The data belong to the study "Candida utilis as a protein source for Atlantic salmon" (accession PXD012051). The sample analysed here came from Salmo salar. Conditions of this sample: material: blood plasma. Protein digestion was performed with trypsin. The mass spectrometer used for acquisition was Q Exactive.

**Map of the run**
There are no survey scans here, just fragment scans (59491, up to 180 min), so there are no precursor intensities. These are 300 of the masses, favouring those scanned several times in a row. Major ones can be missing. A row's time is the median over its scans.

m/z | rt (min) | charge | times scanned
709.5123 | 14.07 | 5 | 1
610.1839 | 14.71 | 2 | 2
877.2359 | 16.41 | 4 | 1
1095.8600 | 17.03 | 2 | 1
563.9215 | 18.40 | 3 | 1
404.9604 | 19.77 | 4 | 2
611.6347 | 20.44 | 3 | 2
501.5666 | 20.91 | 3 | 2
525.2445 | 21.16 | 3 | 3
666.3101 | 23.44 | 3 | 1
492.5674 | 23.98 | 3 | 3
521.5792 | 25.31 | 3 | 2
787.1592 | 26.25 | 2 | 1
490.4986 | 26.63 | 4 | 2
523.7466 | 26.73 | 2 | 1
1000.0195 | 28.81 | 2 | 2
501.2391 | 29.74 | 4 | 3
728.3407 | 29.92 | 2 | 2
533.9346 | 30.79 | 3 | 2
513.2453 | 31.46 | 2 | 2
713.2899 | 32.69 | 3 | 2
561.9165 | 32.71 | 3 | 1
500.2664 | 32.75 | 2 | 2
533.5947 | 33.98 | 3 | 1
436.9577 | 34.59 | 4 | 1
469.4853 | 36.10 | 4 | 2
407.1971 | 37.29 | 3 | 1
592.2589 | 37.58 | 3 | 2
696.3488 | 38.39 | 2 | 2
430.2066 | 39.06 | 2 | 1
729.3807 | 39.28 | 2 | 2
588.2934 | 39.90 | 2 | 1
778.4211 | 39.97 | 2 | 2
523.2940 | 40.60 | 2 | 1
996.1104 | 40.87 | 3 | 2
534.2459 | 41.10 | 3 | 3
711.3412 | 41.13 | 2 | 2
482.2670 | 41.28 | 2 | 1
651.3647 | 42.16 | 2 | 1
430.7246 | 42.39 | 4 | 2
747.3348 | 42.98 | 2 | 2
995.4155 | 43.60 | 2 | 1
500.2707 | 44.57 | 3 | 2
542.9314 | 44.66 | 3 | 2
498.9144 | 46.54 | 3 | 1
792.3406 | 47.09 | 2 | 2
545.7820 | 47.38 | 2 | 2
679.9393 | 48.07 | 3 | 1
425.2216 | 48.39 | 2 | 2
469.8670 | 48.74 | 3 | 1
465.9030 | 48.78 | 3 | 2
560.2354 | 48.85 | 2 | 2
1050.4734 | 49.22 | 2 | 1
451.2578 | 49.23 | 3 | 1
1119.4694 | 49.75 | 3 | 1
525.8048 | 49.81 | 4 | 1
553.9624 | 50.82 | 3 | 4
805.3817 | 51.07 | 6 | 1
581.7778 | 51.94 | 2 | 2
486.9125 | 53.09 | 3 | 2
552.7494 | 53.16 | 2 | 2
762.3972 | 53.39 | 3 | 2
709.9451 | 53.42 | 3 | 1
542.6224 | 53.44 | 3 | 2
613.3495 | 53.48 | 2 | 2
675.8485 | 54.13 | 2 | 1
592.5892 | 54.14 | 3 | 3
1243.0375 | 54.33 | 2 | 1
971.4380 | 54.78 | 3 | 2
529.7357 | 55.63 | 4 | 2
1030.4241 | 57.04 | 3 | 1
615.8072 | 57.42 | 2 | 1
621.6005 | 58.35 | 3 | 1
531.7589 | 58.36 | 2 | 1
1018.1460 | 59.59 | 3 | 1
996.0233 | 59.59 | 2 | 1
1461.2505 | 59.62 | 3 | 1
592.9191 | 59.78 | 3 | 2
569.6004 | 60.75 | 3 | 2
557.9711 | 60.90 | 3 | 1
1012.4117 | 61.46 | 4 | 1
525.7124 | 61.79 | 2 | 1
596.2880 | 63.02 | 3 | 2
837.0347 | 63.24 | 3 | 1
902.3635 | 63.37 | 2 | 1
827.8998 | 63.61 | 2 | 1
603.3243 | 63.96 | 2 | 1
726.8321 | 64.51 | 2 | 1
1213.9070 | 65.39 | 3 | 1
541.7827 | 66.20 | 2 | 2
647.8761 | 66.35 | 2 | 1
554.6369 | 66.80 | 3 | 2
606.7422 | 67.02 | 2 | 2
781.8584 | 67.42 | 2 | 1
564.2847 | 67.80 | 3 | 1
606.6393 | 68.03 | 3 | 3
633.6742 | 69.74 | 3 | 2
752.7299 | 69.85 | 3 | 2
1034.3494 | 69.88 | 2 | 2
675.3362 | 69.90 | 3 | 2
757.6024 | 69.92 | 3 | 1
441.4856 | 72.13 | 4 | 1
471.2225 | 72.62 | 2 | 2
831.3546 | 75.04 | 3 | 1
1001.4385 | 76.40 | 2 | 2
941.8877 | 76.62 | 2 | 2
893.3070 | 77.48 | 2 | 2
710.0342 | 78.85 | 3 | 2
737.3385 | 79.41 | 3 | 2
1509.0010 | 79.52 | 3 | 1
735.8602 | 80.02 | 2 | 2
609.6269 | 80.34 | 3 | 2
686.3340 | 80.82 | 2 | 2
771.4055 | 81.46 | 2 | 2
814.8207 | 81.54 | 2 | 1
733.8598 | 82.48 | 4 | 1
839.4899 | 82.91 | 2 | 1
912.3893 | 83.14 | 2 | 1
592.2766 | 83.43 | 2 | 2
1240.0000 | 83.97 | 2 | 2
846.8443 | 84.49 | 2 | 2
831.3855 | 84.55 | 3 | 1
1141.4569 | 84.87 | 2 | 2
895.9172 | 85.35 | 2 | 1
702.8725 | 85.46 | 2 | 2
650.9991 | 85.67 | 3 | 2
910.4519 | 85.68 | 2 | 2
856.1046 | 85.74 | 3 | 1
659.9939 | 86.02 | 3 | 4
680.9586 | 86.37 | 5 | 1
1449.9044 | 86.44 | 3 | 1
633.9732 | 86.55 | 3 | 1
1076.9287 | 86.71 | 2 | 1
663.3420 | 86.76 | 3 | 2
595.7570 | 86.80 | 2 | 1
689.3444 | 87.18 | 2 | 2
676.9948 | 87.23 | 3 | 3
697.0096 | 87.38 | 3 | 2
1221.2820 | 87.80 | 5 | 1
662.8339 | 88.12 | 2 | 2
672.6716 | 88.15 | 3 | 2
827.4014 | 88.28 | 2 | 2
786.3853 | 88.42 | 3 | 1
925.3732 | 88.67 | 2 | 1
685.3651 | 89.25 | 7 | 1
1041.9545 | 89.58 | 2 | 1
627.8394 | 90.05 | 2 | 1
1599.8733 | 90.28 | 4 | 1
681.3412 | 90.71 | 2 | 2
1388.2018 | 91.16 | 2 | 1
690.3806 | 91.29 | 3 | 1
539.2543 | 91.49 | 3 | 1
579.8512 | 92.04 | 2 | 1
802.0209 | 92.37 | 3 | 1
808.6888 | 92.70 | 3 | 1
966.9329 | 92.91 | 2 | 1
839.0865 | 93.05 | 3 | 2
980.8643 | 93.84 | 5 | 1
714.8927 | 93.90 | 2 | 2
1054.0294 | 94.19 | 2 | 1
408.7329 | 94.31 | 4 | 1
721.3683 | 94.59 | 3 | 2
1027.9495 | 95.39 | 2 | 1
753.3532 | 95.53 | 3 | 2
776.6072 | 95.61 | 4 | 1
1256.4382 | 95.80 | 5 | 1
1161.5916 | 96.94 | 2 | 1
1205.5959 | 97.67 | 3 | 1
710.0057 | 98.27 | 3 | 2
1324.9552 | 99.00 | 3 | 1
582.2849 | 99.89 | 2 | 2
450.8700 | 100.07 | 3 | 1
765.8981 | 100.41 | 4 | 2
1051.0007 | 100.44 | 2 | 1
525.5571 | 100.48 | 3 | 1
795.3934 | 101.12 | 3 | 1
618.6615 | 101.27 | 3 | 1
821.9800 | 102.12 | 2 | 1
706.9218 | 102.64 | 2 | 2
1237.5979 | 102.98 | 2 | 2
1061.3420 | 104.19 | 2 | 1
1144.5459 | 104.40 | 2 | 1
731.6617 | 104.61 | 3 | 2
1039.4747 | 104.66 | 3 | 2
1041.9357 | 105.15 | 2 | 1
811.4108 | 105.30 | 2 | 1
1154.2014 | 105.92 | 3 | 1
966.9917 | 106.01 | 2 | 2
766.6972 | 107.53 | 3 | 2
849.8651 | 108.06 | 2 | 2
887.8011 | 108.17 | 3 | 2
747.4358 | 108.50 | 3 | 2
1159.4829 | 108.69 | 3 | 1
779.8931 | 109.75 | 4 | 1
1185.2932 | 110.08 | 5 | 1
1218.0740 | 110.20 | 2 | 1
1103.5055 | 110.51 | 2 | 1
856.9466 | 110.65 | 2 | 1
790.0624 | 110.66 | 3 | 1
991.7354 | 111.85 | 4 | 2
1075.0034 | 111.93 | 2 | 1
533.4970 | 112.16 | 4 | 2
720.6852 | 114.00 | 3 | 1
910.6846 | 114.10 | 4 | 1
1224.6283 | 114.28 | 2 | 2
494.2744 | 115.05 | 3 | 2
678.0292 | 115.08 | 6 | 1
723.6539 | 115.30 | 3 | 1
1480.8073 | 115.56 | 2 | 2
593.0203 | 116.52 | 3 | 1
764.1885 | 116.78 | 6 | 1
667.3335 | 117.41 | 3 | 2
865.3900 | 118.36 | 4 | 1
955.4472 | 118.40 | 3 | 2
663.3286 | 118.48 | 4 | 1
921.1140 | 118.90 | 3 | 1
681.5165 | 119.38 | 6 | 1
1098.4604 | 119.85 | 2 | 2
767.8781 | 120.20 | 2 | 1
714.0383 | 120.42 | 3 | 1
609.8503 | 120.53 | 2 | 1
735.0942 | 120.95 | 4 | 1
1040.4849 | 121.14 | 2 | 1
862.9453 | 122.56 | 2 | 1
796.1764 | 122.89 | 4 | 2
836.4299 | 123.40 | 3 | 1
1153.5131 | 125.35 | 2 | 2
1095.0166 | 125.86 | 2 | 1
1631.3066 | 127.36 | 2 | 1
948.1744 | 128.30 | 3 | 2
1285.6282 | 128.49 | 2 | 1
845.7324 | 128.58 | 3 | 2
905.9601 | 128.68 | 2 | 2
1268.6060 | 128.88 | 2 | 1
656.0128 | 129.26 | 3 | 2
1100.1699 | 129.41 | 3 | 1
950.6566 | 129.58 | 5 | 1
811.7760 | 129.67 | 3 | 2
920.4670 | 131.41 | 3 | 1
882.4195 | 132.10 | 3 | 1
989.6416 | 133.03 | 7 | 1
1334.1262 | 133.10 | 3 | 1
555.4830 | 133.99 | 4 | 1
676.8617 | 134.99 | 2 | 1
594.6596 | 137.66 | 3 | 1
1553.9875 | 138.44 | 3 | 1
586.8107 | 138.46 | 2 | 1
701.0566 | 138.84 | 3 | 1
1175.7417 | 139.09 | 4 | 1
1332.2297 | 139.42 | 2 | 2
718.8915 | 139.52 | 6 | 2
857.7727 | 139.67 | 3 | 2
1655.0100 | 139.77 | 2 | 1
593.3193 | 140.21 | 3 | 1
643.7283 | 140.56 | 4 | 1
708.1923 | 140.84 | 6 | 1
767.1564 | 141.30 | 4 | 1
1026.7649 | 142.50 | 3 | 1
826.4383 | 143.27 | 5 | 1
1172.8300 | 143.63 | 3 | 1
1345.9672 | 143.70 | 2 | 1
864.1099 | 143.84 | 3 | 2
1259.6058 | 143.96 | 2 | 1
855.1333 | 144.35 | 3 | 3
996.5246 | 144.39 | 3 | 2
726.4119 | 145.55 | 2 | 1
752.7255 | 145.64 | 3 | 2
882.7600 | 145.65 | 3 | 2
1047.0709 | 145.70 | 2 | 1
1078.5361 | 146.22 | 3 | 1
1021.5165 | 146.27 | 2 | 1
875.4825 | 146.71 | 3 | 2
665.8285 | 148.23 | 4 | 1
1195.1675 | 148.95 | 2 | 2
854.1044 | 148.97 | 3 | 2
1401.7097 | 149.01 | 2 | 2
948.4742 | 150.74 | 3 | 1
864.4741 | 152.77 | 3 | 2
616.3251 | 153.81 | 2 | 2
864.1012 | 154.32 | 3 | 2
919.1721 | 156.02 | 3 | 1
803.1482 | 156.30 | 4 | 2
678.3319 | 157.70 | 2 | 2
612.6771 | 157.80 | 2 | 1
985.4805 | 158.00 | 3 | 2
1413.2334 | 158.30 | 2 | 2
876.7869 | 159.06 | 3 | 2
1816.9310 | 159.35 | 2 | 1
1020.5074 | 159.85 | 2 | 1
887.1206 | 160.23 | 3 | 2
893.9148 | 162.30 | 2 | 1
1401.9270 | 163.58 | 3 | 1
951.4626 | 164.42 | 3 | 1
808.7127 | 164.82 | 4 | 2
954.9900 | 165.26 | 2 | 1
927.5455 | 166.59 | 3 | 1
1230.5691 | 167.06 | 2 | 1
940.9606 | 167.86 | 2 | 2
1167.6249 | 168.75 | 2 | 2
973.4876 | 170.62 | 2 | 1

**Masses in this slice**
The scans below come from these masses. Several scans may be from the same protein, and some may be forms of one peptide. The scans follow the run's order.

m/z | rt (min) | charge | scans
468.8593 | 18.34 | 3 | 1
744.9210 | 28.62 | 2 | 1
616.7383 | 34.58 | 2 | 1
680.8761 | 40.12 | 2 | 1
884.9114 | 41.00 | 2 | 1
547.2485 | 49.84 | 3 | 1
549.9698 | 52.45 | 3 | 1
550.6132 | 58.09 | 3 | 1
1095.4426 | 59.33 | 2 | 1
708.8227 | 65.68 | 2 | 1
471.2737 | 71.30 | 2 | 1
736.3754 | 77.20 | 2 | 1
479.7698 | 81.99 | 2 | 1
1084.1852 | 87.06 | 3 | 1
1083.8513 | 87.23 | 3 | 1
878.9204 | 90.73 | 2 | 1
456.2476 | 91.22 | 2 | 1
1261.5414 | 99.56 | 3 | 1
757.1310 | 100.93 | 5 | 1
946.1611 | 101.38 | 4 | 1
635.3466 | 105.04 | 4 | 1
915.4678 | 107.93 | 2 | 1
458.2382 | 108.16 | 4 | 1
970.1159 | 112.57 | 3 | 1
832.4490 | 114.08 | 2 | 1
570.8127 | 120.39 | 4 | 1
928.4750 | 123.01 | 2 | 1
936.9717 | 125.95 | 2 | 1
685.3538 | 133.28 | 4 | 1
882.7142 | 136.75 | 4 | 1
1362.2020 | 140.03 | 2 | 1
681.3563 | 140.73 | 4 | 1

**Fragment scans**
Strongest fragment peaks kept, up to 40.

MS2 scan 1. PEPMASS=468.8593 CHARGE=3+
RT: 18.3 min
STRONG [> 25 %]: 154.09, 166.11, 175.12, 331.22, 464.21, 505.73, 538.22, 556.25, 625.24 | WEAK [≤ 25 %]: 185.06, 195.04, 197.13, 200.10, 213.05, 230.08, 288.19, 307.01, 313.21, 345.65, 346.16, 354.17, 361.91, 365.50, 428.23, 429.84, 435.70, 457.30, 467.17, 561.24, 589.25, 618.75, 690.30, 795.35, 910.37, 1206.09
Call: DNTM(+15.99)GYTC(+57.02)DRR - very high
From: Complement C3 (LOC106595495, A0A1S3QRL5)
Labelled peaks:
175.12 → y1
331.22 → y2
166.11 → y2^2
354.17 → y5^2
435.70 → y6^2
464.21 → y7^2
230.08 → b2
313.21 → y2-H2O
428.23 → y3-H2O
589.25 → y4-NH3
690.30 → y5-NH3
345.65 → y5-NH3^2
910.37 → y7-NH3
213.05 → b2-NH3

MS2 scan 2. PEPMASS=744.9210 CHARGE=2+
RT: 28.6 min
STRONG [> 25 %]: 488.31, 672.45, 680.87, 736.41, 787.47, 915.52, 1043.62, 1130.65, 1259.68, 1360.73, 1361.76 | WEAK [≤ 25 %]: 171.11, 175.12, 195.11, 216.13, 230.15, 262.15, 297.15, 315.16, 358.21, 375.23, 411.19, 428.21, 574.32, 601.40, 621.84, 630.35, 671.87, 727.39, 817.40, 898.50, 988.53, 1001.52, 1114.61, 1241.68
Call: KTESKQDALLLSR - very high
From: Complement C3 (LOC106595495, A0A1S3QRL5)
Labelled peaks:
175.12 → y1
262.15 → y2
375.23 → y3
488.31 → y4
601.40 → y5
787.47 → y7
915.52 → y8
1043.62 → y9
1130.65 → y10
1259.68 → y11
630.35 → y11^2
1360.73 → y12
680.87 → y12^2
230.15 → b2
574.32 → b5
817.40 → b7
1001.52 → b9
1114.61 → b10
358.21 → y3-NH3
898.50 → y8-NH3
1241.68 → y11-H2O
621.84 → y11-NH3^2
671.87 → y12-H2O^2
428.21 → b4-H2O
736.41 → prec-NH3^2
216.13 → int(SK)

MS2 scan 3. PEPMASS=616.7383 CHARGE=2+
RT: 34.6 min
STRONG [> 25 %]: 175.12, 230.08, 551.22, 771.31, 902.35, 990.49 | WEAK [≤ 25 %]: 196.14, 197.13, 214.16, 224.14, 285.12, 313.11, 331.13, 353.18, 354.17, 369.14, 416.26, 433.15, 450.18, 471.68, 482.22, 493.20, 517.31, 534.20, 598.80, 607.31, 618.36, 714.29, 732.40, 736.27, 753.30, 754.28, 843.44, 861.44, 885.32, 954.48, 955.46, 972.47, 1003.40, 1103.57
Call: DNTMGYTC(+57.02)DR - very high
From: Complement C3 (LOC106595495, A0A1S3QRL5)
Labelled peaks:
175.12 → y1
450.18 → y3
551.22 → y4
714.29 → y5
771.31 → y6
902.35 → y7
1003.40 → y8
230.08 → b2
331.13 → b3
433.15 → y3-NH3
534.20 → y4-NH3
753.30 → y6-H2O
754.28 → y6-NH3
885.32 → y7-NH3
493.20 → y8-H2O^2
313.11 → b3-H2O

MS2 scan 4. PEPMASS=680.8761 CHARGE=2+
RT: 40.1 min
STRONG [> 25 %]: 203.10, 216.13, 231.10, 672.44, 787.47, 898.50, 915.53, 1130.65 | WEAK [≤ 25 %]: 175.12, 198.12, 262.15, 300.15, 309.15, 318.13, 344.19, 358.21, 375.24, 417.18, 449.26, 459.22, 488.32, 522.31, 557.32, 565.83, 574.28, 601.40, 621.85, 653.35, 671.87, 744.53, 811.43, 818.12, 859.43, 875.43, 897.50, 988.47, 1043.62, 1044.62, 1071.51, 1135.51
Against scan 2, the neutral mass is about 128.09 Da lighter. The peaks in common include scan 2's y2, y3, y4, y5, y7, y8, y9 and y10.
Call: TESKQDALLLSR - very high
From: Complement C3 (LOC106595495, A0A1S3QRL5)
Labelled peaks:
175.12 → y1
262.15 → y2
375.24 → y3
488.32 → y4
601.40 → y5
672.44 → y6
787.47 → y7
915.53 → y8
1043.62 → y9
522.31 → y9^2
1130.65 → y10
565.83 → y10^2
231.10 → b2
318.13 → b3
574.28 → b5
358.21 → y3-NH3
898.50 → y8-NH3
449.26 → y8-H2O^2
557.32 → y10-NH3^2
621.85 → y11-NH3^2
203.10 → a2
671.87 → prec-H2O^2
198.12 → int(SK-H2O)
216.13 → int(SK)
300.15 → int(DAL)
344.19 → int(SKQ)
459.22 → int(SKQD)
1044.62 → y9 isotope

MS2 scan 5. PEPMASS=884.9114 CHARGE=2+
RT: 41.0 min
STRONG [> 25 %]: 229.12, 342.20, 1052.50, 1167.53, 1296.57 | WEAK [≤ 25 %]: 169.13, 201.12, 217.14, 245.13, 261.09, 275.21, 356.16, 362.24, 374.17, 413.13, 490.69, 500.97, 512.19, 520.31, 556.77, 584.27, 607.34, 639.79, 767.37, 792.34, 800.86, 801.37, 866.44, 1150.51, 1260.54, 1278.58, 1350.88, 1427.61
Call: VELMEN(+0.98)GEVC(+57.02)SSASKK - very high
From: Complement C3 (LOC106595495, A0A1S3QRL5)
Labelled peaks:
275.21 → y2
362.24 → y3
520.31 → y5
607.34 → y6
767.37 → y7
866.44 → y8
1052.50 → y10
1167.53 → y11
584.27 → y11^2
1296.57 → y12
1427.61 → y13
229.12 → b2
342.20 → b3
1150.51 → y11-NH3
639.79 → y12-H2O^2
201.12 → a2
217.14 → int(LM-CO)
245.13 → int(LM)
261.09 → int(ME)
356.16 → int(ELM-H2O)
374.17 → int(ELM)

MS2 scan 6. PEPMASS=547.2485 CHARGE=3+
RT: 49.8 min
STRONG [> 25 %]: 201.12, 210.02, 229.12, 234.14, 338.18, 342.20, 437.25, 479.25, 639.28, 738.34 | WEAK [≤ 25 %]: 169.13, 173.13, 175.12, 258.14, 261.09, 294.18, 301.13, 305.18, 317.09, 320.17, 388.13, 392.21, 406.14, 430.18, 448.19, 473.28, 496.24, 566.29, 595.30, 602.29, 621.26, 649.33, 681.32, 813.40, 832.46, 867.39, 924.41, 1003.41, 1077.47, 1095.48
Call: VELMENGEVC(+57.02)SSASK - very high
From: Complement C3 (LOC106595495, A0A1S3QRL5)
Labelled peaks:
234.14 → y2
305.18 → y3
392.21 → y4
479.25 → y5
639.28 → y6
738.34 → y7
867.39 → y8
924.41 → y9
229.12 → b2
342.20 → b3
621.26 → y6-H2O
201.12 → a2
261.09 → int(ME)
406.14 → int(C(+57.02)SSA)

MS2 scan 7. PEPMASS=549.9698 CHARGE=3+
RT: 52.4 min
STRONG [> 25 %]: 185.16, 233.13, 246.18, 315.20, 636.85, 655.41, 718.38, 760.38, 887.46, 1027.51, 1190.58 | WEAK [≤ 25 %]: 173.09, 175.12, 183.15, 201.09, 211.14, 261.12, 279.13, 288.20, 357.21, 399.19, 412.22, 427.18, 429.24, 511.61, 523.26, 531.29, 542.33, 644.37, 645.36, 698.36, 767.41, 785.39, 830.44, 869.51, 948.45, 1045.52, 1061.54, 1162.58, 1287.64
Call: LPYSAVRNEQLEVK via the M+2 peak - low
From: Complement C3 (LOC106595495, A0A1S3QRL5), if the peptide is right
Labelled peaks:
246.18 → y2
636.85 → y11^2
718.38 → y12^2
511.61 → y13^3
211.14 → b2
357.21 → y3-H2O
183.15 → a2

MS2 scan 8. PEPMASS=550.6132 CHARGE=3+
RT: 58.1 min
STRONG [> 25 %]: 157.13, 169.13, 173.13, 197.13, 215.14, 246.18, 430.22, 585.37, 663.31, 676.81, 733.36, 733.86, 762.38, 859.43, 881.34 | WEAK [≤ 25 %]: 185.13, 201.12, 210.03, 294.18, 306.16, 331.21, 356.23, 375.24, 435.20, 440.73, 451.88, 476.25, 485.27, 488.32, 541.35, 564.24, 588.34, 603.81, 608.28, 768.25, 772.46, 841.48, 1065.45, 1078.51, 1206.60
Call: AILHNYSEDPITVR with a sodium ion in place of a proton (+21.982 Da); the site is not settled - low
From: Complement C3 (LOC106595495, A0A1S3QRL5), if the peptide is right
Labelled peaks:
375.24 → y3
488.32 → y4
585.37 → y5
608.28 → y10^2
676.81 → y11^2
733.36 → y12^2
185.13 → b2
1065.45 → b9
157.13 → a2
733.86 → y12^2 isotope

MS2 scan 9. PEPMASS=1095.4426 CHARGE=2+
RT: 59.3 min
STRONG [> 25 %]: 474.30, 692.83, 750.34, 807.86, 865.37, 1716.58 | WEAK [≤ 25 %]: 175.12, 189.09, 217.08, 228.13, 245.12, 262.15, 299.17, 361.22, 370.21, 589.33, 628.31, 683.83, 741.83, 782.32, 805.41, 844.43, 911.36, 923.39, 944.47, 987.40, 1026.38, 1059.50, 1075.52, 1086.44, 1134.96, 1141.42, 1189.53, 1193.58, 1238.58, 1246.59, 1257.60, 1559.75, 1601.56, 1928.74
Call: SEEDDDDEYMRSEDIVSR - very high
From: Complement C3 (LOC106595495, A0A1S3QRL5)
Labelled peaks:
175.12 → y1
262.15 → y2
361.22 → y3
474.30 → y4
589.33 → y5
805.41 → y7
628.31 → y10^2
692.83 → y11^2
750.34 → y12^2
807.86 → y13^2
865.37 → y14^2
987.40 → y16^2
217.08 → b2
1601.56 → b13
1716.58 → b14
1928.74 → b16
245.12 → y2-NH3
944.47 → y8-NH3
1075.52 → y9-NH3
1238.58 → y10-NH3
683.83 → y11-H2O^2
741.83 → y12-NH3^2
189.09 → a2
1086.44 → prec-H2O^2

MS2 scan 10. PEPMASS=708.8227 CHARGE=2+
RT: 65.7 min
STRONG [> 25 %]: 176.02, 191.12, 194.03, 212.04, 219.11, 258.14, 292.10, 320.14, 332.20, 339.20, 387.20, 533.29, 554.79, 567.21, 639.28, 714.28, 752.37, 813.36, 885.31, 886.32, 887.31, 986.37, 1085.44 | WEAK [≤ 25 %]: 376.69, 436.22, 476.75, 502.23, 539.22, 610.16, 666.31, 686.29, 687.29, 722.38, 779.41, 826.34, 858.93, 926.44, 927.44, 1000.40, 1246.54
Call: AFLVC(+57.02)C(+57.02)TEMASK - very high
From: Complement C3 (LOC106595495, A0A1S3QRL5)
Labelled peaks:
436.22 → y4
666.31 → y6
826.34 → y7
986.37 → y8
1085.44 → y9
219.11 → b2
332.20 → b3
191.12 → a2

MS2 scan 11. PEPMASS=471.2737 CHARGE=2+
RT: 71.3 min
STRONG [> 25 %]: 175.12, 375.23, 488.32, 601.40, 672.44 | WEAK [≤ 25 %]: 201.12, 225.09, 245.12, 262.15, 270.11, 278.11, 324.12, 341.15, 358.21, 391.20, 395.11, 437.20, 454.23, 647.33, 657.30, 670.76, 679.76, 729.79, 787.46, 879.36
Against scan 4, this peptide measures about 419.20 Da lighter. Recurring here: scan 4's y1, y2, y3, y4, y5, y6 and y7.
Call: (+26.02)-QDALLLSR - high
From: Complement C3 (LOC106595495, A0A1S3QRL5)
Labelled peaks:
175.12 → y1
262.15 → y2
375.23 → y3
488.32 → y4
601.40 → y5
672.44 → y6
787.46 → y7
270.11 → b2
341.15 → b3
454.23 → b4
245.12 → y2-NH3
358.21 → y3-NH3
324.12 → b3-NH3
437.20 → b4-NH3
201.12 → int(LS)

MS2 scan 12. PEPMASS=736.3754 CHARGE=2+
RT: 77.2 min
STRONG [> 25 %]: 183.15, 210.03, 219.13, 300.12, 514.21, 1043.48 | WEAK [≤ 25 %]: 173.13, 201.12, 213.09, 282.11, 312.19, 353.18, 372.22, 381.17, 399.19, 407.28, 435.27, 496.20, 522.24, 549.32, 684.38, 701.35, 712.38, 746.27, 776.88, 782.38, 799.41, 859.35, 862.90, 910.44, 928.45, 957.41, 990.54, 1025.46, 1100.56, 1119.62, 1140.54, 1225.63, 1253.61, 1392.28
Call: AILHNYSEDPITV - very high
From: Complement C3 (LOC106595495, A0A1S3QRL5)
Labelled peaks:
219.13 → y2
435.27 → b4
549.32 → b5
712.38 → b6
799.41 → b7
928.45 → b8
1043.48 → b9
522.24 → b9^2
1140.54 → b10
1253.61 → b11
201.12 → y2-H2O
782.38 → b7-NH3
910.44 → b8-H2O
1025.46 → b9-H2O
407.28 → a4
684.38 → a6
1225.63 → a11
213.09 → int(DP)
312.19 → int(PIT)

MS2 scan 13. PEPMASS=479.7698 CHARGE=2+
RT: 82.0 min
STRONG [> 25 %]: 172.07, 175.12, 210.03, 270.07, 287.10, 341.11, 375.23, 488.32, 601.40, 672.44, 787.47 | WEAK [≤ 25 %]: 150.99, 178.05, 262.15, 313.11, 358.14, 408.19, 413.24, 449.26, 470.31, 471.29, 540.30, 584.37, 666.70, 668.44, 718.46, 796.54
Against scan 11, this peptide measures about 16.99 Da heavier. Recurring here: that scan's y1, y2, y3, y4, y5, y6 and y7. Shifted by that mass: that scan's b2 to 287.10, b3 to 358.14.
Call: (+43.01)-QDALLLSR - high
From: Complement C3 (LOC106595495, A0A1S3QRL5)
Labelled peaks:
175.12 → y1
262.15 → y2
375.23 → y3
488.32 → y4
601.40 → y5
672.44 → y6
787.47 → y7
172.07 → b1
287.10 → b2
358.14 → b3
470.31 → y4-H2O
471.29 → y4-NH3
584.37 → y5-NH3
270.07 → b2-NH3
341.11 → b3-NH3
413.24 → int(DALL)

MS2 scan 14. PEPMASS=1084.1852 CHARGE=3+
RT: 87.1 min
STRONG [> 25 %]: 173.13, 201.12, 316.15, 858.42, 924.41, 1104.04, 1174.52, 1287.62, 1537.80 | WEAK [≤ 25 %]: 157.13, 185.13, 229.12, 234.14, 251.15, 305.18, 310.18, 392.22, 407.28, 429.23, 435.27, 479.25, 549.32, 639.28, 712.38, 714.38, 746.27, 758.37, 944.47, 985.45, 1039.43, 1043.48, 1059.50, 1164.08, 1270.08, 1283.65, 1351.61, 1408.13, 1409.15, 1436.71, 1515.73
Call: AILHNYSEDPITVRVELMEN(+0.98)GEVC(+57.02)SSASK via the M+1 peak - high
From: Complement C3 (LOC106595495, A0A1S3QRL5)
Labelled peaks:
234.14 → y2
305.18 → y3
392.22 → y4
479.25 → y5
639.28 → y6
924.41 → y9
1039.43 → y10
1104.04 → y20^2
1408.13 → y25^2
185.13 → b2
435.27 → b4
549.32 → b5
712.38 → b6
1043.48 → b9
1436.71 → b13-NH3
157.13 → a2
407.28 → a4

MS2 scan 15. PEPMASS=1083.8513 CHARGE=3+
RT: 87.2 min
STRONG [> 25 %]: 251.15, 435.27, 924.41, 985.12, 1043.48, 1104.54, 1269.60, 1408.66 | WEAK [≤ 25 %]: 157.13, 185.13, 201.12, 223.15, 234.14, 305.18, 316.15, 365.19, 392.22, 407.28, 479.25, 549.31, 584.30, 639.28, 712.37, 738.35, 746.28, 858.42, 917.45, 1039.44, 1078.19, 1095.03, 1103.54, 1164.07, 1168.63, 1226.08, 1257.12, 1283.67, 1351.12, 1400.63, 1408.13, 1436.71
Compared with scan 6, this peptide measures about 1609.81 Da heavier. Shared peaks include scan 6's y2, y3, y4, y5, y6, y7 and y9.
Call: AILHNYSEDPITVRVELMEN(+0.98)GEVC(+57.02)SSASK - very high
From: Complement C3 (LOC106595495, A0A1S3QRL5)
Labelled peaks:
234.14 → y2
305.18 → y3
392.22 → y4
479.25 → y5
639.28 → y6
738.35 → y7
924.41 → y9
1039.44 → y10
1226.08 → y22^2
1269.60 → y23^2
1351.12 → y24^2
185.13 → b2
435.27 → b4
549.31 → b5
712.37 → b6
1043.48 → b9
1095.03 → y20-H2O^2
1436.71 → b13-NH3
157.13 → a2
407.28 → a4
201.12 → int(TV)
223.15 → int(LH-CO)
251.15 → int(LH)
365.19 → int(LHN)

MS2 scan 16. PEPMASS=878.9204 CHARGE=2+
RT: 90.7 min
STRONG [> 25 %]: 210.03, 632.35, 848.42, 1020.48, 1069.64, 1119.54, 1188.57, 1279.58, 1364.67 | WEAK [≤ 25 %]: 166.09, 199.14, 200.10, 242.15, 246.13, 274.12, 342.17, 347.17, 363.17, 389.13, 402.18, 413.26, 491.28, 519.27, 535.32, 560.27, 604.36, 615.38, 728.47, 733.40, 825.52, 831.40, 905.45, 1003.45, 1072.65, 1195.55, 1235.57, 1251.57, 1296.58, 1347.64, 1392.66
Call: RAQYITDGDVC(+57.02)IQAF - very high
From: Complement C3 (LOC106595495, A0A1S3QRL5)
Labelled peaks:
166.09 → y1
519.27 → b4
632.35 → b5
733.40 → b6
848.42 → b7
905.45 → b8
1020.48 → b9
1119.54 → b10
560.27 → b10^2
1279.58 → b11
1392.66 → b12
347.17 → y3-H2O
831.40 → b7-NH3
1003.45 → b9-NH3
491.28 → a4
604.36 → a5
1364.67 → a12
200.10 → int(AQ)
242.15 → int(IQ)
246.13 → int(C(+57.02)I-CO)
274.12 → int(C(+57.02)I)
363.17 → int(AQY)
389.13 → int(TDGD)
402.18 → int(C(+57.02)IQ)

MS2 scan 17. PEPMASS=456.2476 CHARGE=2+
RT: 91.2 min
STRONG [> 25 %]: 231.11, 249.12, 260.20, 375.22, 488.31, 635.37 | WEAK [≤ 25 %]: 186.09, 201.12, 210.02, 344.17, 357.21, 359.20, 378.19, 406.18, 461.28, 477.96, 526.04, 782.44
Call: EFFIDLK - very high
From: Complement C3 (LOC106595495, A0A1S3QRL5)
Labelled peaks:
260.20 → y2
375.22 → y3
488.31 → y4
635.37 → y5
782.44 → y6
357.21 → y3-H2O
406.18 → b3-H2O
249.12 → a2

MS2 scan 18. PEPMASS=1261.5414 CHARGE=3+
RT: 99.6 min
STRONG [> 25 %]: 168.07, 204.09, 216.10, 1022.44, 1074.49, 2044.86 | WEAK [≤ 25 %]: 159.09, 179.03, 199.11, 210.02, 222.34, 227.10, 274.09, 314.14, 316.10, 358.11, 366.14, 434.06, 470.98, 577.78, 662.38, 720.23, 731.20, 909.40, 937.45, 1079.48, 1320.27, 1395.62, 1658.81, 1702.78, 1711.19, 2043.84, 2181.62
Call: SQFPESWMWEDTTLPEC(+57.02)PDQDKHC(+57.02)DSTSVIR via the M+1 peak - low
From: Complement C3 (LOC106595495, A0A1S3QRL5), if the peptide is right
Labelled peaks:
662.38 → y6
937.45 → y8
1074.49 → y9
909.40 → y15^2
1022.44 → y17^2
216.10 → b2
159.09 → imm. W

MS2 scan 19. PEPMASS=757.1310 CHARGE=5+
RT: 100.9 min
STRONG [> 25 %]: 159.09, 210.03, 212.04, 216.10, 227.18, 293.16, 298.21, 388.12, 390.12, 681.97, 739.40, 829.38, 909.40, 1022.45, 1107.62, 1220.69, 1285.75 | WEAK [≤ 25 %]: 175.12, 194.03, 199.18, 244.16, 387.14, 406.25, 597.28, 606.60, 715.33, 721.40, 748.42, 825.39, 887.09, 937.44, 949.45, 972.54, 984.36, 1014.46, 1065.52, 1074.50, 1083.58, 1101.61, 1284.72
Call: SQFPESWMWEDTTLPEC(+57.02)PDQDKHC(+57.02)DSTSVIR - low
From: Complement C3 (LOC106595495, A0A1S3QRL5), if the peptide is right
Labelled peaks:
175.12 → y1
937.44 → y8
1074.50 → y9
829.38 → y14^2
909.40 → y15^2
606.60 → y15^3
1022.45 → y17^2
681.97 → y17^3
216.10 → b2
387.14 → int(PEC(+57.02))
159.09 → imm. W

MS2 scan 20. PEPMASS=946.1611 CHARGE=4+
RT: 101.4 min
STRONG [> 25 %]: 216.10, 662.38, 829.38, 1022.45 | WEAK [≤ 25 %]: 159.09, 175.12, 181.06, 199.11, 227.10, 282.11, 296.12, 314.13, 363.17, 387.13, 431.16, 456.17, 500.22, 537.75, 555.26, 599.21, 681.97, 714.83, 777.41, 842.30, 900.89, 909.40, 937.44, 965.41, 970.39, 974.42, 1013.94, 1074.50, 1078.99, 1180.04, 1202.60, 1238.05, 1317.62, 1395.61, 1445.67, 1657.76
Call: SQFPESWMWEDTTLPEC(+57.02)PDQDKHC(+57.02)DSTSVIR - very high
From: Complement C3 (LOC106595495, A0A1S3QRL5)
Labelled peaks:
175.12 → y1
662.38 → y6
777.41 → y7
937.44 → y8
1074.50 → y9
537.75 → y9^2
1202.60 → y10
1317.62 → y11
1445.67 → y12
1657.76 → y14
829.38 → y14^2
909.40 → y15^2
1022.45 → y17^2
681.97 → y17^3
1078.99 → y18^2
1180.04 → y20^2
216.10 → b2
363.17 → b3
714.83 → y12-NH3^2
900.89 → y15-NH3^2
965.41 → y16-NH3^2
1013.94 → y17-NH3^2
199.11 → int(PE-CO)
227.10 → int(PE)
296.12 → int(PES-H2O)
314.13 → int(PES)
387.13 → int(PEC(+57.02))
431.16 → int(WED)
456.17 → int(PDQD)
500.22 → int(PESW)
599.21 → int(PEC(+57.02)PD)
159.09 → imm. W

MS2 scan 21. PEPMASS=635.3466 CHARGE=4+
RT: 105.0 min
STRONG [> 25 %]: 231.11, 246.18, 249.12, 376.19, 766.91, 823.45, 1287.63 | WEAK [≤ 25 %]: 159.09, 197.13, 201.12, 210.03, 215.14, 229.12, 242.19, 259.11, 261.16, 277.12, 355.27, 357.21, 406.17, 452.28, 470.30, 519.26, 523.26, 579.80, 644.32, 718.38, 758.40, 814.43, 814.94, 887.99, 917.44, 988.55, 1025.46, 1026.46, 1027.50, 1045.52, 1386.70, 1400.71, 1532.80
Call: EFFIDLKLPYSAVRNEQLEVK - high
From: Complement C3 (LOC106595495, A0A1S3QRL5)
Labelled peaks:
246.18 → y2
718.38 → y12^2
1532.80 → y13
766.91 → y13^2
823.45 → y14^2
277.12 → b2
357.21 → y3-H2O
470.30 → y4-H2O
758.40 → y13-NH3^2
814.43 → y14-H2O^2
814.94 → y14-NH3^2
259.11 → b2-H2O
406.17 → b3-H2O
519.26 → b4-H2O
988.55 → b8-H2O
249.12 → a2
201.12 → int(ID-CO)
229.12 → int(ID)
242.19 → int(LK)
261.16 → int(FI)
355.27 → int(LKL)
376.19 → int(FID)
523.26 → int(FFID)

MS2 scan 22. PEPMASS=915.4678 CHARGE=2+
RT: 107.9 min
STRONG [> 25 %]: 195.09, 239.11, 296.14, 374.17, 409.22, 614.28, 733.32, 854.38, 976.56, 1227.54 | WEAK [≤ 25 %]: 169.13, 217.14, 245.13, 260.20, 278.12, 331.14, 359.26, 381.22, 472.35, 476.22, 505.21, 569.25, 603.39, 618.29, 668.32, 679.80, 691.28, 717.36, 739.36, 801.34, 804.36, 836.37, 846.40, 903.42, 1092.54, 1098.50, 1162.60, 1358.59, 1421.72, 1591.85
Call: THGIC(+57.02)VADPFEMIVLK - very high
From: Complement C3 (LOC106595495, A0A1S3QRL5)
Labelled peaks:
260.20 → y2
359.26 → y3
472.35 → y4
603.39 → y5
976.56 → y8
1421.72 → y12
239.11 → b2
296.14 → b3
409.22 → b4
569.25 → b5
668.32 → b6
739.36 → b7
854.38 → b8
476.22 → b9^2
1098.50 → b10
1227.54 → b11
614.28 → b11^2
1358.59 → b12
679.80 → b12^2
278.12 → b3-H2O
836.37 → b8-H2O
381.22 → a4
195.09 → int(HG)
217.14 → int(PF-CO)
245.13 → int(PF)
331.14 → int(GIC(+57.02))
374.17 → int(PFE)
505.21 → int(PFEM)
618.29 → int(PFEMI)
717.36 → int(PFEMIV)

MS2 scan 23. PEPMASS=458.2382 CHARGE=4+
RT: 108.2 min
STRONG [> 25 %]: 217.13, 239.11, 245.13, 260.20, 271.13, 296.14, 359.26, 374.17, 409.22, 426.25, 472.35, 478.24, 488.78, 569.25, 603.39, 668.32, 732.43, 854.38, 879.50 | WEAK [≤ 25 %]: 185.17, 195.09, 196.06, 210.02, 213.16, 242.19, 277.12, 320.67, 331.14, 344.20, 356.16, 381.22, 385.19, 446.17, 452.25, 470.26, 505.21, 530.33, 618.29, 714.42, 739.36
The same neutral mass as scan 22, in a different charge state and at about the same time. Shared peaks include that scan's b5, b6, b7, b8, y2, y3, y4 and y5.
Call: THGIC(+57.02)VADPFEMIVLK - very high
From: Complement C3 (LOC106595495, A0A1S3QRL5)
Labelled peaks:
260.20 → y2
359.26 → y3
472.35 → y4
603.39 → y5
732.43 → y6
879.50 → y7
488.78 → y8^2
239.11 → b2
296.14 → b3
409.22 → b4
569.25 → b5
668.32 → b6
739.36 → b7
854.38 → b8
242.19 → y2-H2O
714.42 → y6-H2O
381.22 → a4
185.17 → int(IV-CO)
195.09 → int(HG)
213.16 → int(IV)
217.13 → int(PF-CO)
245.13 → int(PF)
277.12 → int(FE)
331.14 → int(GIC(+57.02))
344.20 → int(MIV)
374.17 → int(PFE)
446.17 → int(C(+57.02)VAD)
505.21 → int(PFEM)
618.29 → int(PFEMI)

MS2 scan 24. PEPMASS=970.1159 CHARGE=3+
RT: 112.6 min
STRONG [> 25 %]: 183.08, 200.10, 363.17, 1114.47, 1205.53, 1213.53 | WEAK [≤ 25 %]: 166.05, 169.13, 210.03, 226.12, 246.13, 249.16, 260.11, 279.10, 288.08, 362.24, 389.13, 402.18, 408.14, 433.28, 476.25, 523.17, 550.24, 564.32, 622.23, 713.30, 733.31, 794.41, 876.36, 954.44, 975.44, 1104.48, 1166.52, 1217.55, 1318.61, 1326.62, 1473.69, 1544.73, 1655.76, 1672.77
Call: AQYITDGDVC(+57.02)IQAFLVC(+57.02)C(+57.02)TEMASKK - low; alternatively AQYITDGEVC(+57.02)VQAFLVC(+57.02)C(+57.02)TEMASKK - low
From: Complement C3 (LOC106595495, A0A1S3QRL5), if the peptide is right
Labelled peaks for the first candidate:
362.24 → y3
433.28 → y4
564.32 → y5
794.41 → y7
954.44 → y8
1114.47 → y9
1213.53 → y10
1326.62 → y11
1473.69 → y12
1544.73 → y13
1672.77 → y14
1166.52 → y20^2
200.10 → b2
363.17 → b3
476.25 → b4
1655.76 → y14-NH3
183.08 → b2-NH3
260.11 → int(VC(+57.02))
288.08 → int(DGD)
389.13 → int(TDGD)
402.18 → int(C(+57.02)IQ)

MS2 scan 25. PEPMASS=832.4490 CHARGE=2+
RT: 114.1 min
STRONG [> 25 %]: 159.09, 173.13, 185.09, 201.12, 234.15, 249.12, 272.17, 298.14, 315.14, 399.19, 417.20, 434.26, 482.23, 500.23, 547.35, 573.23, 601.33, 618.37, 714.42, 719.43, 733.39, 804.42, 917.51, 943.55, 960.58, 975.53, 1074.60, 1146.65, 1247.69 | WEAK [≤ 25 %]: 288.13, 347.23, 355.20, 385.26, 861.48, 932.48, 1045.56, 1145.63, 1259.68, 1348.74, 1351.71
Call: DSITTWQITAISLSK - very high
From: Complement C3 (LOC106595495, A0A1S3QRL5)
Labelled peaks:
234.15 → y2
347.23 → y3
434.26 → y4
547.35 → y5
719.43 → y7
960.58 → y9
1146.65 → y10
1247.69 → y11
1348.74 → y12
417.20 → b4
943.55 → y9-NH3
298.14 → b3-H2O
399.19 → b4-H2O
500.23 → b5-H2O
173.13 → int(SI-CO)
201.12 → int(SI)
288.13 → int(TW)
315.14 → int(WQ)
159.09 → imm. W

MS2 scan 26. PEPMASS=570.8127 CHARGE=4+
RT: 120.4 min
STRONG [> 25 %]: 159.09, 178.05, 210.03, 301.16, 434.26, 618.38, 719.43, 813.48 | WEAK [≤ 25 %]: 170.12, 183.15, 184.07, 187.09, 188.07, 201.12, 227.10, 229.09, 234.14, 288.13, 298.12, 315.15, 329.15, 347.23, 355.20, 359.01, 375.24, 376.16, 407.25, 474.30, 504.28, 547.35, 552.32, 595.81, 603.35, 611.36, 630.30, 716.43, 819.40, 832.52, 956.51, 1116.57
Relative to scan 25, this peptide measures about 616.34 Da heavier. Recurring here: scan 25's y2, y3, y4, y5 and y7.
Call: NNFLKDSITTWQITAISLSK - very high
From: Complement C3 (LOC106595495, A0A1S3QRL5)
Labelled peaks:
234.14 → y2
347.23 → y3
434.26 → y4
547.35 → y5
618.38 → y6
719.43 → y7
832.52 → y8
229.09 → b2
376.16 → b3
819.40 → b7
1116.57 → b10-H2O
504.28 → int(FLKD)
159.09 → imm. W

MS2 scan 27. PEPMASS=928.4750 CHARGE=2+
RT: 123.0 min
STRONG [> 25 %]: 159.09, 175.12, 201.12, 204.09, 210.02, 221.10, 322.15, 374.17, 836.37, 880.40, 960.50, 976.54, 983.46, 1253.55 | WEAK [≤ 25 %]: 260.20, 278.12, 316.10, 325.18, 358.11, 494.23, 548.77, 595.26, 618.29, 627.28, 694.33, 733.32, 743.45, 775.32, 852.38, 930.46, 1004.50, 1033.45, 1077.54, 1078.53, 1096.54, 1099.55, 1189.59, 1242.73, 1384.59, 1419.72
Call: (+26.02)-THGIC(+57.02)VADPFEMIVLK - very low
From: Complement C3 (LOC106595495, A0A1S3QRL5), if the peptide is right
Labelled peaks:
260.20 → y2
976.54 → y8
322.15 → b3
595.26 → b5
694.33 → b6
880.40 → b8
1253.55 → b11
627.28 → b11^2
1384.59 → b12
374.17 → int(PFE)

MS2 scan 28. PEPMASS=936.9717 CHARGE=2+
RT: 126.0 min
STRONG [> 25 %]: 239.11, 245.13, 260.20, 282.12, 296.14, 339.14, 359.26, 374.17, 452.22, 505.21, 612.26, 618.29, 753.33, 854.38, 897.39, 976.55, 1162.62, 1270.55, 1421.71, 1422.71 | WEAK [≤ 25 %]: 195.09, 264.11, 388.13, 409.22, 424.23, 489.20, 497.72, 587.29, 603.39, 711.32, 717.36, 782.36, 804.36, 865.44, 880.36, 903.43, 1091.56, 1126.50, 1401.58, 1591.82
Relative to scan 23, this peptide measures about 43.01 Da heavier. Shared peaks include that scan's y2, y3 and y5. Moved by the same mass: that scan's b2 to 282.12, b3 to 339.14, b4 to 452.22, b5 to 612.26, b7 to 782.36.
Call: (+43.01)-THGIC(+57.02)VADPFEMIVLK - high
From: Complement C3 (LOC106595495, A0A1S3QRL5)
Labelled peaks:
260.20 → y2
359.26 → y3
603.39 → y5
976.55 → y8
1162.62 → y10
1421.71 → y12
1591.82 → y14
282.12 → b2
339.14 → b3
452.22 → b4
612.26 → b5
782.36 → b7
897.39 → b8
497.72 → b9^2
1270.55 → b11
1401.58 → b12
264.11 → b2-H2O
424.23 → a4
195.09 → int(HG)
245.13 → int(PF)
374.17 → int(PFE)
489.20 → int(DPFE)
505.21 → int(PFEM)
618.29 → int(PFEMI)
717.36 → int(PFEMIV)
1422.71 → y12 isotope

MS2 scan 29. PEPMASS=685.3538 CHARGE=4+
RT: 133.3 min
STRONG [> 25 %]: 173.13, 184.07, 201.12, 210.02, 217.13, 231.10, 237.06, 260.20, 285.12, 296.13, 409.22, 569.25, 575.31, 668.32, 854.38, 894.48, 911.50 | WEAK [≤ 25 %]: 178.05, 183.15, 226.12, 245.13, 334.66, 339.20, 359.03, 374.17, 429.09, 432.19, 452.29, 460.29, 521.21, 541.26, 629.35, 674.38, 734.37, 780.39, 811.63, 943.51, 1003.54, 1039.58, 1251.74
Compared with scan 23, the neutral mass is about 908.46 Da heavier. Shared peaks include scan 23's b3, b4, b5, b6, b8 and y2.
Call: THGIC(+57.02)VADPFEM(+15.99)IVLKEFFIDLK - high
From: Complement C3 (LOC106595495, A0A1S3QRL5)
Labelled peaks:
260.20 → y2
1039.58 → y8
1251.74 → y10
894.48 → y14^2
296.13 → b3
409.22 → b4
569.25 → b5
285.12 → b5^2
668.32 → b6
334.66 → b6^2
854.38 → b8
541.26 → a5
374.17 → int(PFE)
521.21 → int(PFEM(+15.99))

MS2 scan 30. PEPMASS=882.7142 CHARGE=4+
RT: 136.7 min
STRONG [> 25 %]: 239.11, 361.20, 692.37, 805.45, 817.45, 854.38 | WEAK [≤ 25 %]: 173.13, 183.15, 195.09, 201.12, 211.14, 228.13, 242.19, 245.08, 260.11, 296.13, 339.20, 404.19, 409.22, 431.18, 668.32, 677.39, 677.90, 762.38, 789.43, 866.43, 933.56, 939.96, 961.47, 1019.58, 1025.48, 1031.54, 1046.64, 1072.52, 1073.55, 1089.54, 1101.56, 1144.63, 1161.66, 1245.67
Call: THGIC(+57.02)VADPFEM(+15.99)IVLKEFFIDLKLPYSAVR via the M+3 peak - high
From: Complement C3 (LOC106595495, A0A1S3QRL5)
Labelled peaks:
692.37 → y6
805.45 → y7
1046.64 → y9
1161.66 → y10
1019.58 → y17^2
239.11 → b2
296.13 → b3
409.22 → b4
668.32 → b6
854.38 → b8
1144.63 → y10-NH3
183.15 → int(LP-CO)
195.09 → int(HG)
211.14 → int(LP)
242.19 → int(LK)
260.11 → int(C(+57.02)V)

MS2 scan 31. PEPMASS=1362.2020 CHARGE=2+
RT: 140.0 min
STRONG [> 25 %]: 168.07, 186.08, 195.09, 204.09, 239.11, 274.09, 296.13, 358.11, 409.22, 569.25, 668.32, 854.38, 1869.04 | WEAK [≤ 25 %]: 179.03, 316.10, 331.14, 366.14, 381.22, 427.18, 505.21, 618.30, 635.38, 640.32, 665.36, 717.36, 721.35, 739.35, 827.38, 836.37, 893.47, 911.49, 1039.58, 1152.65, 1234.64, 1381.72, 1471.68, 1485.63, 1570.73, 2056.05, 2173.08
Call: THGIC(+57.02)VADPFEMIVLKEFFIDLK via the M+1 peak - very high
From: Complement C3 (LOC106595495, A0A1S3QRL5)
Labelled peaks:
635.38 → y5
911.49 → y7
1039.58 → y8
1152.65 → y9
1869.04 → y15
239.11 → b2
296.13 → b3
409.22 → b4
569.25 → b5
668.32 → b6
739.35 → b7
854.38 → b8
1471.68 → b13
1570.73 → b14
893.47 → y7-H2O
721.35 → b7-H2O
836.37 → b8-H2O
381.22 → a4
640.32 → a6
195.09 → int(HG)
331.14 → int(GIC(+57.02))
505.21 → int(PFEM)
618.30 → int(PFEMI)
717.36 → int(PFEMIV)

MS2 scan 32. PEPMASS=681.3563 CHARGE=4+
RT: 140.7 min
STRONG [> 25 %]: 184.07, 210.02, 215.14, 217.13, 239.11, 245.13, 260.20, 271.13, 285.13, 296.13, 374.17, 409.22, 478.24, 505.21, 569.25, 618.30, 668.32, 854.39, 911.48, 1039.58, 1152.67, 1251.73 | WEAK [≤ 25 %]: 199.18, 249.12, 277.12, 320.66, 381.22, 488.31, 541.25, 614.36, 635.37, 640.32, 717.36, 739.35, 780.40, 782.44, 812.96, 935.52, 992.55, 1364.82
Compared with scan 29, this peptide measures about 15.99 Da lighter. Shared peaks include that scan's b4, b5, b5^2, b6, b8, y2, y8 and y10.
Call: THGIC(+57.02)VADPFEMIVLKEFFIDLK - very high
From: Complement C3 (LOC106595495, A0A1S3QRL5)
Labelled peaks:
260.20 → y2
488.31 → y4
635.37 → y5
782.44 → y6
911.48 → y7
1039.58 → y8
1152.67 → y9
1251.73 → y10
1364.82 → y11
812.96 → y13^2
239.11 → b2
296.13 → b3
409.22 → b4
569.25 → b5
285.13 → b5^2
668.32 → b6
739.35 → b7
854.39 → b8
381.22 → a4
541.25 → a5
640.32 → a6
217.13 → int(PF-CO)
245.13 → int(PF)
249.12 → int(FE-CO)
277.12 → int(FE)
374.17 → int(PFE)
505.21 → int(PFEM)
618.30 → int(PFEMI)
717.36 → int(PFEMIV)

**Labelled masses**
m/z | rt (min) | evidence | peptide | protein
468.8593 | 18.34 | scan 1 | DNTM(+15.99)GYTC(+57.02)DRR | Complement C3 (A0A1S3QRL5)
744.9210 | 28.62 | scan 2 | KTESKQDALLLSR | Complement C3 (A0A1S3QRL5)
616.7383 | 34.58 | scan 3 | DNTMGYTC(+57.02)DR | Complement C3 (A0A1S3QRL5)
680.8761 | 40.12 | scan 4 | TESKQDALLLSR | Complement C3 (A0A1S3QRL5)
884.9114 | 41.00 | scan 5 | VELMEN(+0.98)GEVC(+57.02)SSASKK | Complement C3 (A0A1S3QRL5)
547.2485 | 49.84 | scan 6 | VELMENGEVC(+57.02)SSASK | Complement C3 (A0A1S3QRL5)
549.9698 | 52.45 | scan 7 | LPYSAVRNEQLEVK via the M+2 peak (uncertain) | Complement C3 (A0A1S3QRL5), if the peptide is right
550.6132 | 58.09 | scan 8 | AILHNYSEDPITVR with a sodium ion in place of a proton (+21.982 Da); the site is not settled (only a guess) | Complement C3 (A0A1S3QRL5), if the peptide is right
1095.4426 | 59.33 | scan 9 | SEEDDDDEYMRSEDIVSR | Complement C3 (A0A1S3QRL5)
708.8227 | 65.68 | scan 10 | AFLVC(+57.02)C(+57.02)TEMASK | Complement C3 (A0A1S3QRL5)
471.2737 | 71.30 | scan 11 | (+26.02)-QDALLLSR | Complement C3 (A0A1S3QRL5)
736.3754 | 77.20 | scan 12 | AILHNYSEDPITV | Complement C3 (A0A1S3QRL5)
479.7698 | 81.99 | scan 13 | (+43.01)-QDALLLSR | Complement C3 (A0A1S3QRL5)
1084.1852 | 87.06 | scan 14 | AILHNYSEDPITVRVELMEN(+0.98)GEVC(+57.02)SSASK via the M+1 peak | Complement C3 (A0A1S3QRL5)
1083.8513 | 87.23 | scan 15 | AILHNYSEDPITVRVELMEN(+0.98)GEVC(+57.02)SSASK | Complement C3 (A0A1S3QRL5)
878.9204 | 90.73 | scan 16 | RAQYITDGDVC(+57.02)IQAF | Complement C3 (A0A1S3QRL5)
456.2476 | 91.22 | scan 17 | EFFIDLK | Complement C3 (A0A1S3QRL5)
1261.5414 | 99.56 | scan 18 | SQFPESWMWEDTTLPEC(+57.02)PDQDKHC(+57.02)DSTSVIR via the M+1 peak (uncertain) | Complement C3 (A0A1S3QRL5), if the peptide is right
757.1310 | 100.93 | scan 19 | SQFPESWMWEDTTLPEC(+57.02)PDQDKHC(+57.02)DSTSVIR (uncertain) | Complement C3 (A0A1S3QRL5), if the peptide is right
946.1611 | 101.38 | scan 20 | SQFPESWMWEDTTLPEC(+57.02)PDQDKHC(+57.02)DSTSVIR | Complement C3 (A0A1S3QRL5)
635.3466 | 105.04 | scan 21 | EFFIDLKLPYSAVRNEQLEVK | Complement C3 (A0A1S3QRL5)
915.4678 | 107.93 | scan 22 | THGIC(+57.02)VADPFEMIVLK | Complement C3 (A0A1S3QRL5)
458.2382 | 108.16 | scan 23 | THGIC(+57.02)VADPFEMIVLK | Complement C3 (A0A1S3QRL5)
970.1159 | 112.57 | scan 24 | AQYITDGDVC(+57.02)IQAFLVC(+57.02)C(+57.02)TEMASKK (only a guess) | Complement C3 (A0A1S3QRL5), if the peptide is right
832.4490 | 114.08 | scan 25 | DSITTWQITAISLSK | Complement C3 (A0A1S3QRL5)
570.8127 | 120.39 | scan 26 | NNFLKDSITTWQITAISLSK | Complement C3 (A0A1S3QRL5)
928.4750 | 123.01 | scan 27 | (+26.02)-THGIC(+57.02)VADPFEMIVLK (only a guess) | Complement C3 (A0A1S3QRL5), if the peptide is right
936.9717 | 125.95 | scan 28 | (+43.01)-THGIC(+57.02)VADPFEMIVLK | Complement C3 (A0A1S3QRL5)
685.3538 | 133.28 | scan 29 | THGIC(+57.02)VADPFEM(+15.99)IVLKEFFIDLK | Complement C3 (A0A1S3QRL5)
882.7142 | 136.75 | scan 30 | THGIC(+57.02)VADPFEM(+15.99)IVLKEFFIDLKLPYSAVR via the M+3 peak | Complement C3 (A0A1S3QRL5)
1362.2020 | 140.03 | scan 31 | THGIC(+57.02)VADPFEMIVLKEFFIDLK via the M+1 peak | Complement C3 (A0A1S3QRL5)
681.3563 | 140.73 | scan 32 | THGIC(+57.02)VADPFEMIVLKEFFIDLK | Complement C3 (A0A1S3QRL5)

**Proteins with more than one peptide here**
- Scans 1, 2, 3, 4, 5, 6, 9, 10, 11, 12, 13, 14, 15, 16, 17, 20, 21, 22, 23, 25, 26, 28, 29, 30, 31 and 32: 20 peptides of Complement C3 (LOC106595495, A0A1S3QRL5). These scans cover residues 700-883 of its 1664 residues. Scans 7, 8, 18, 19, 24 and 27 may belong here too.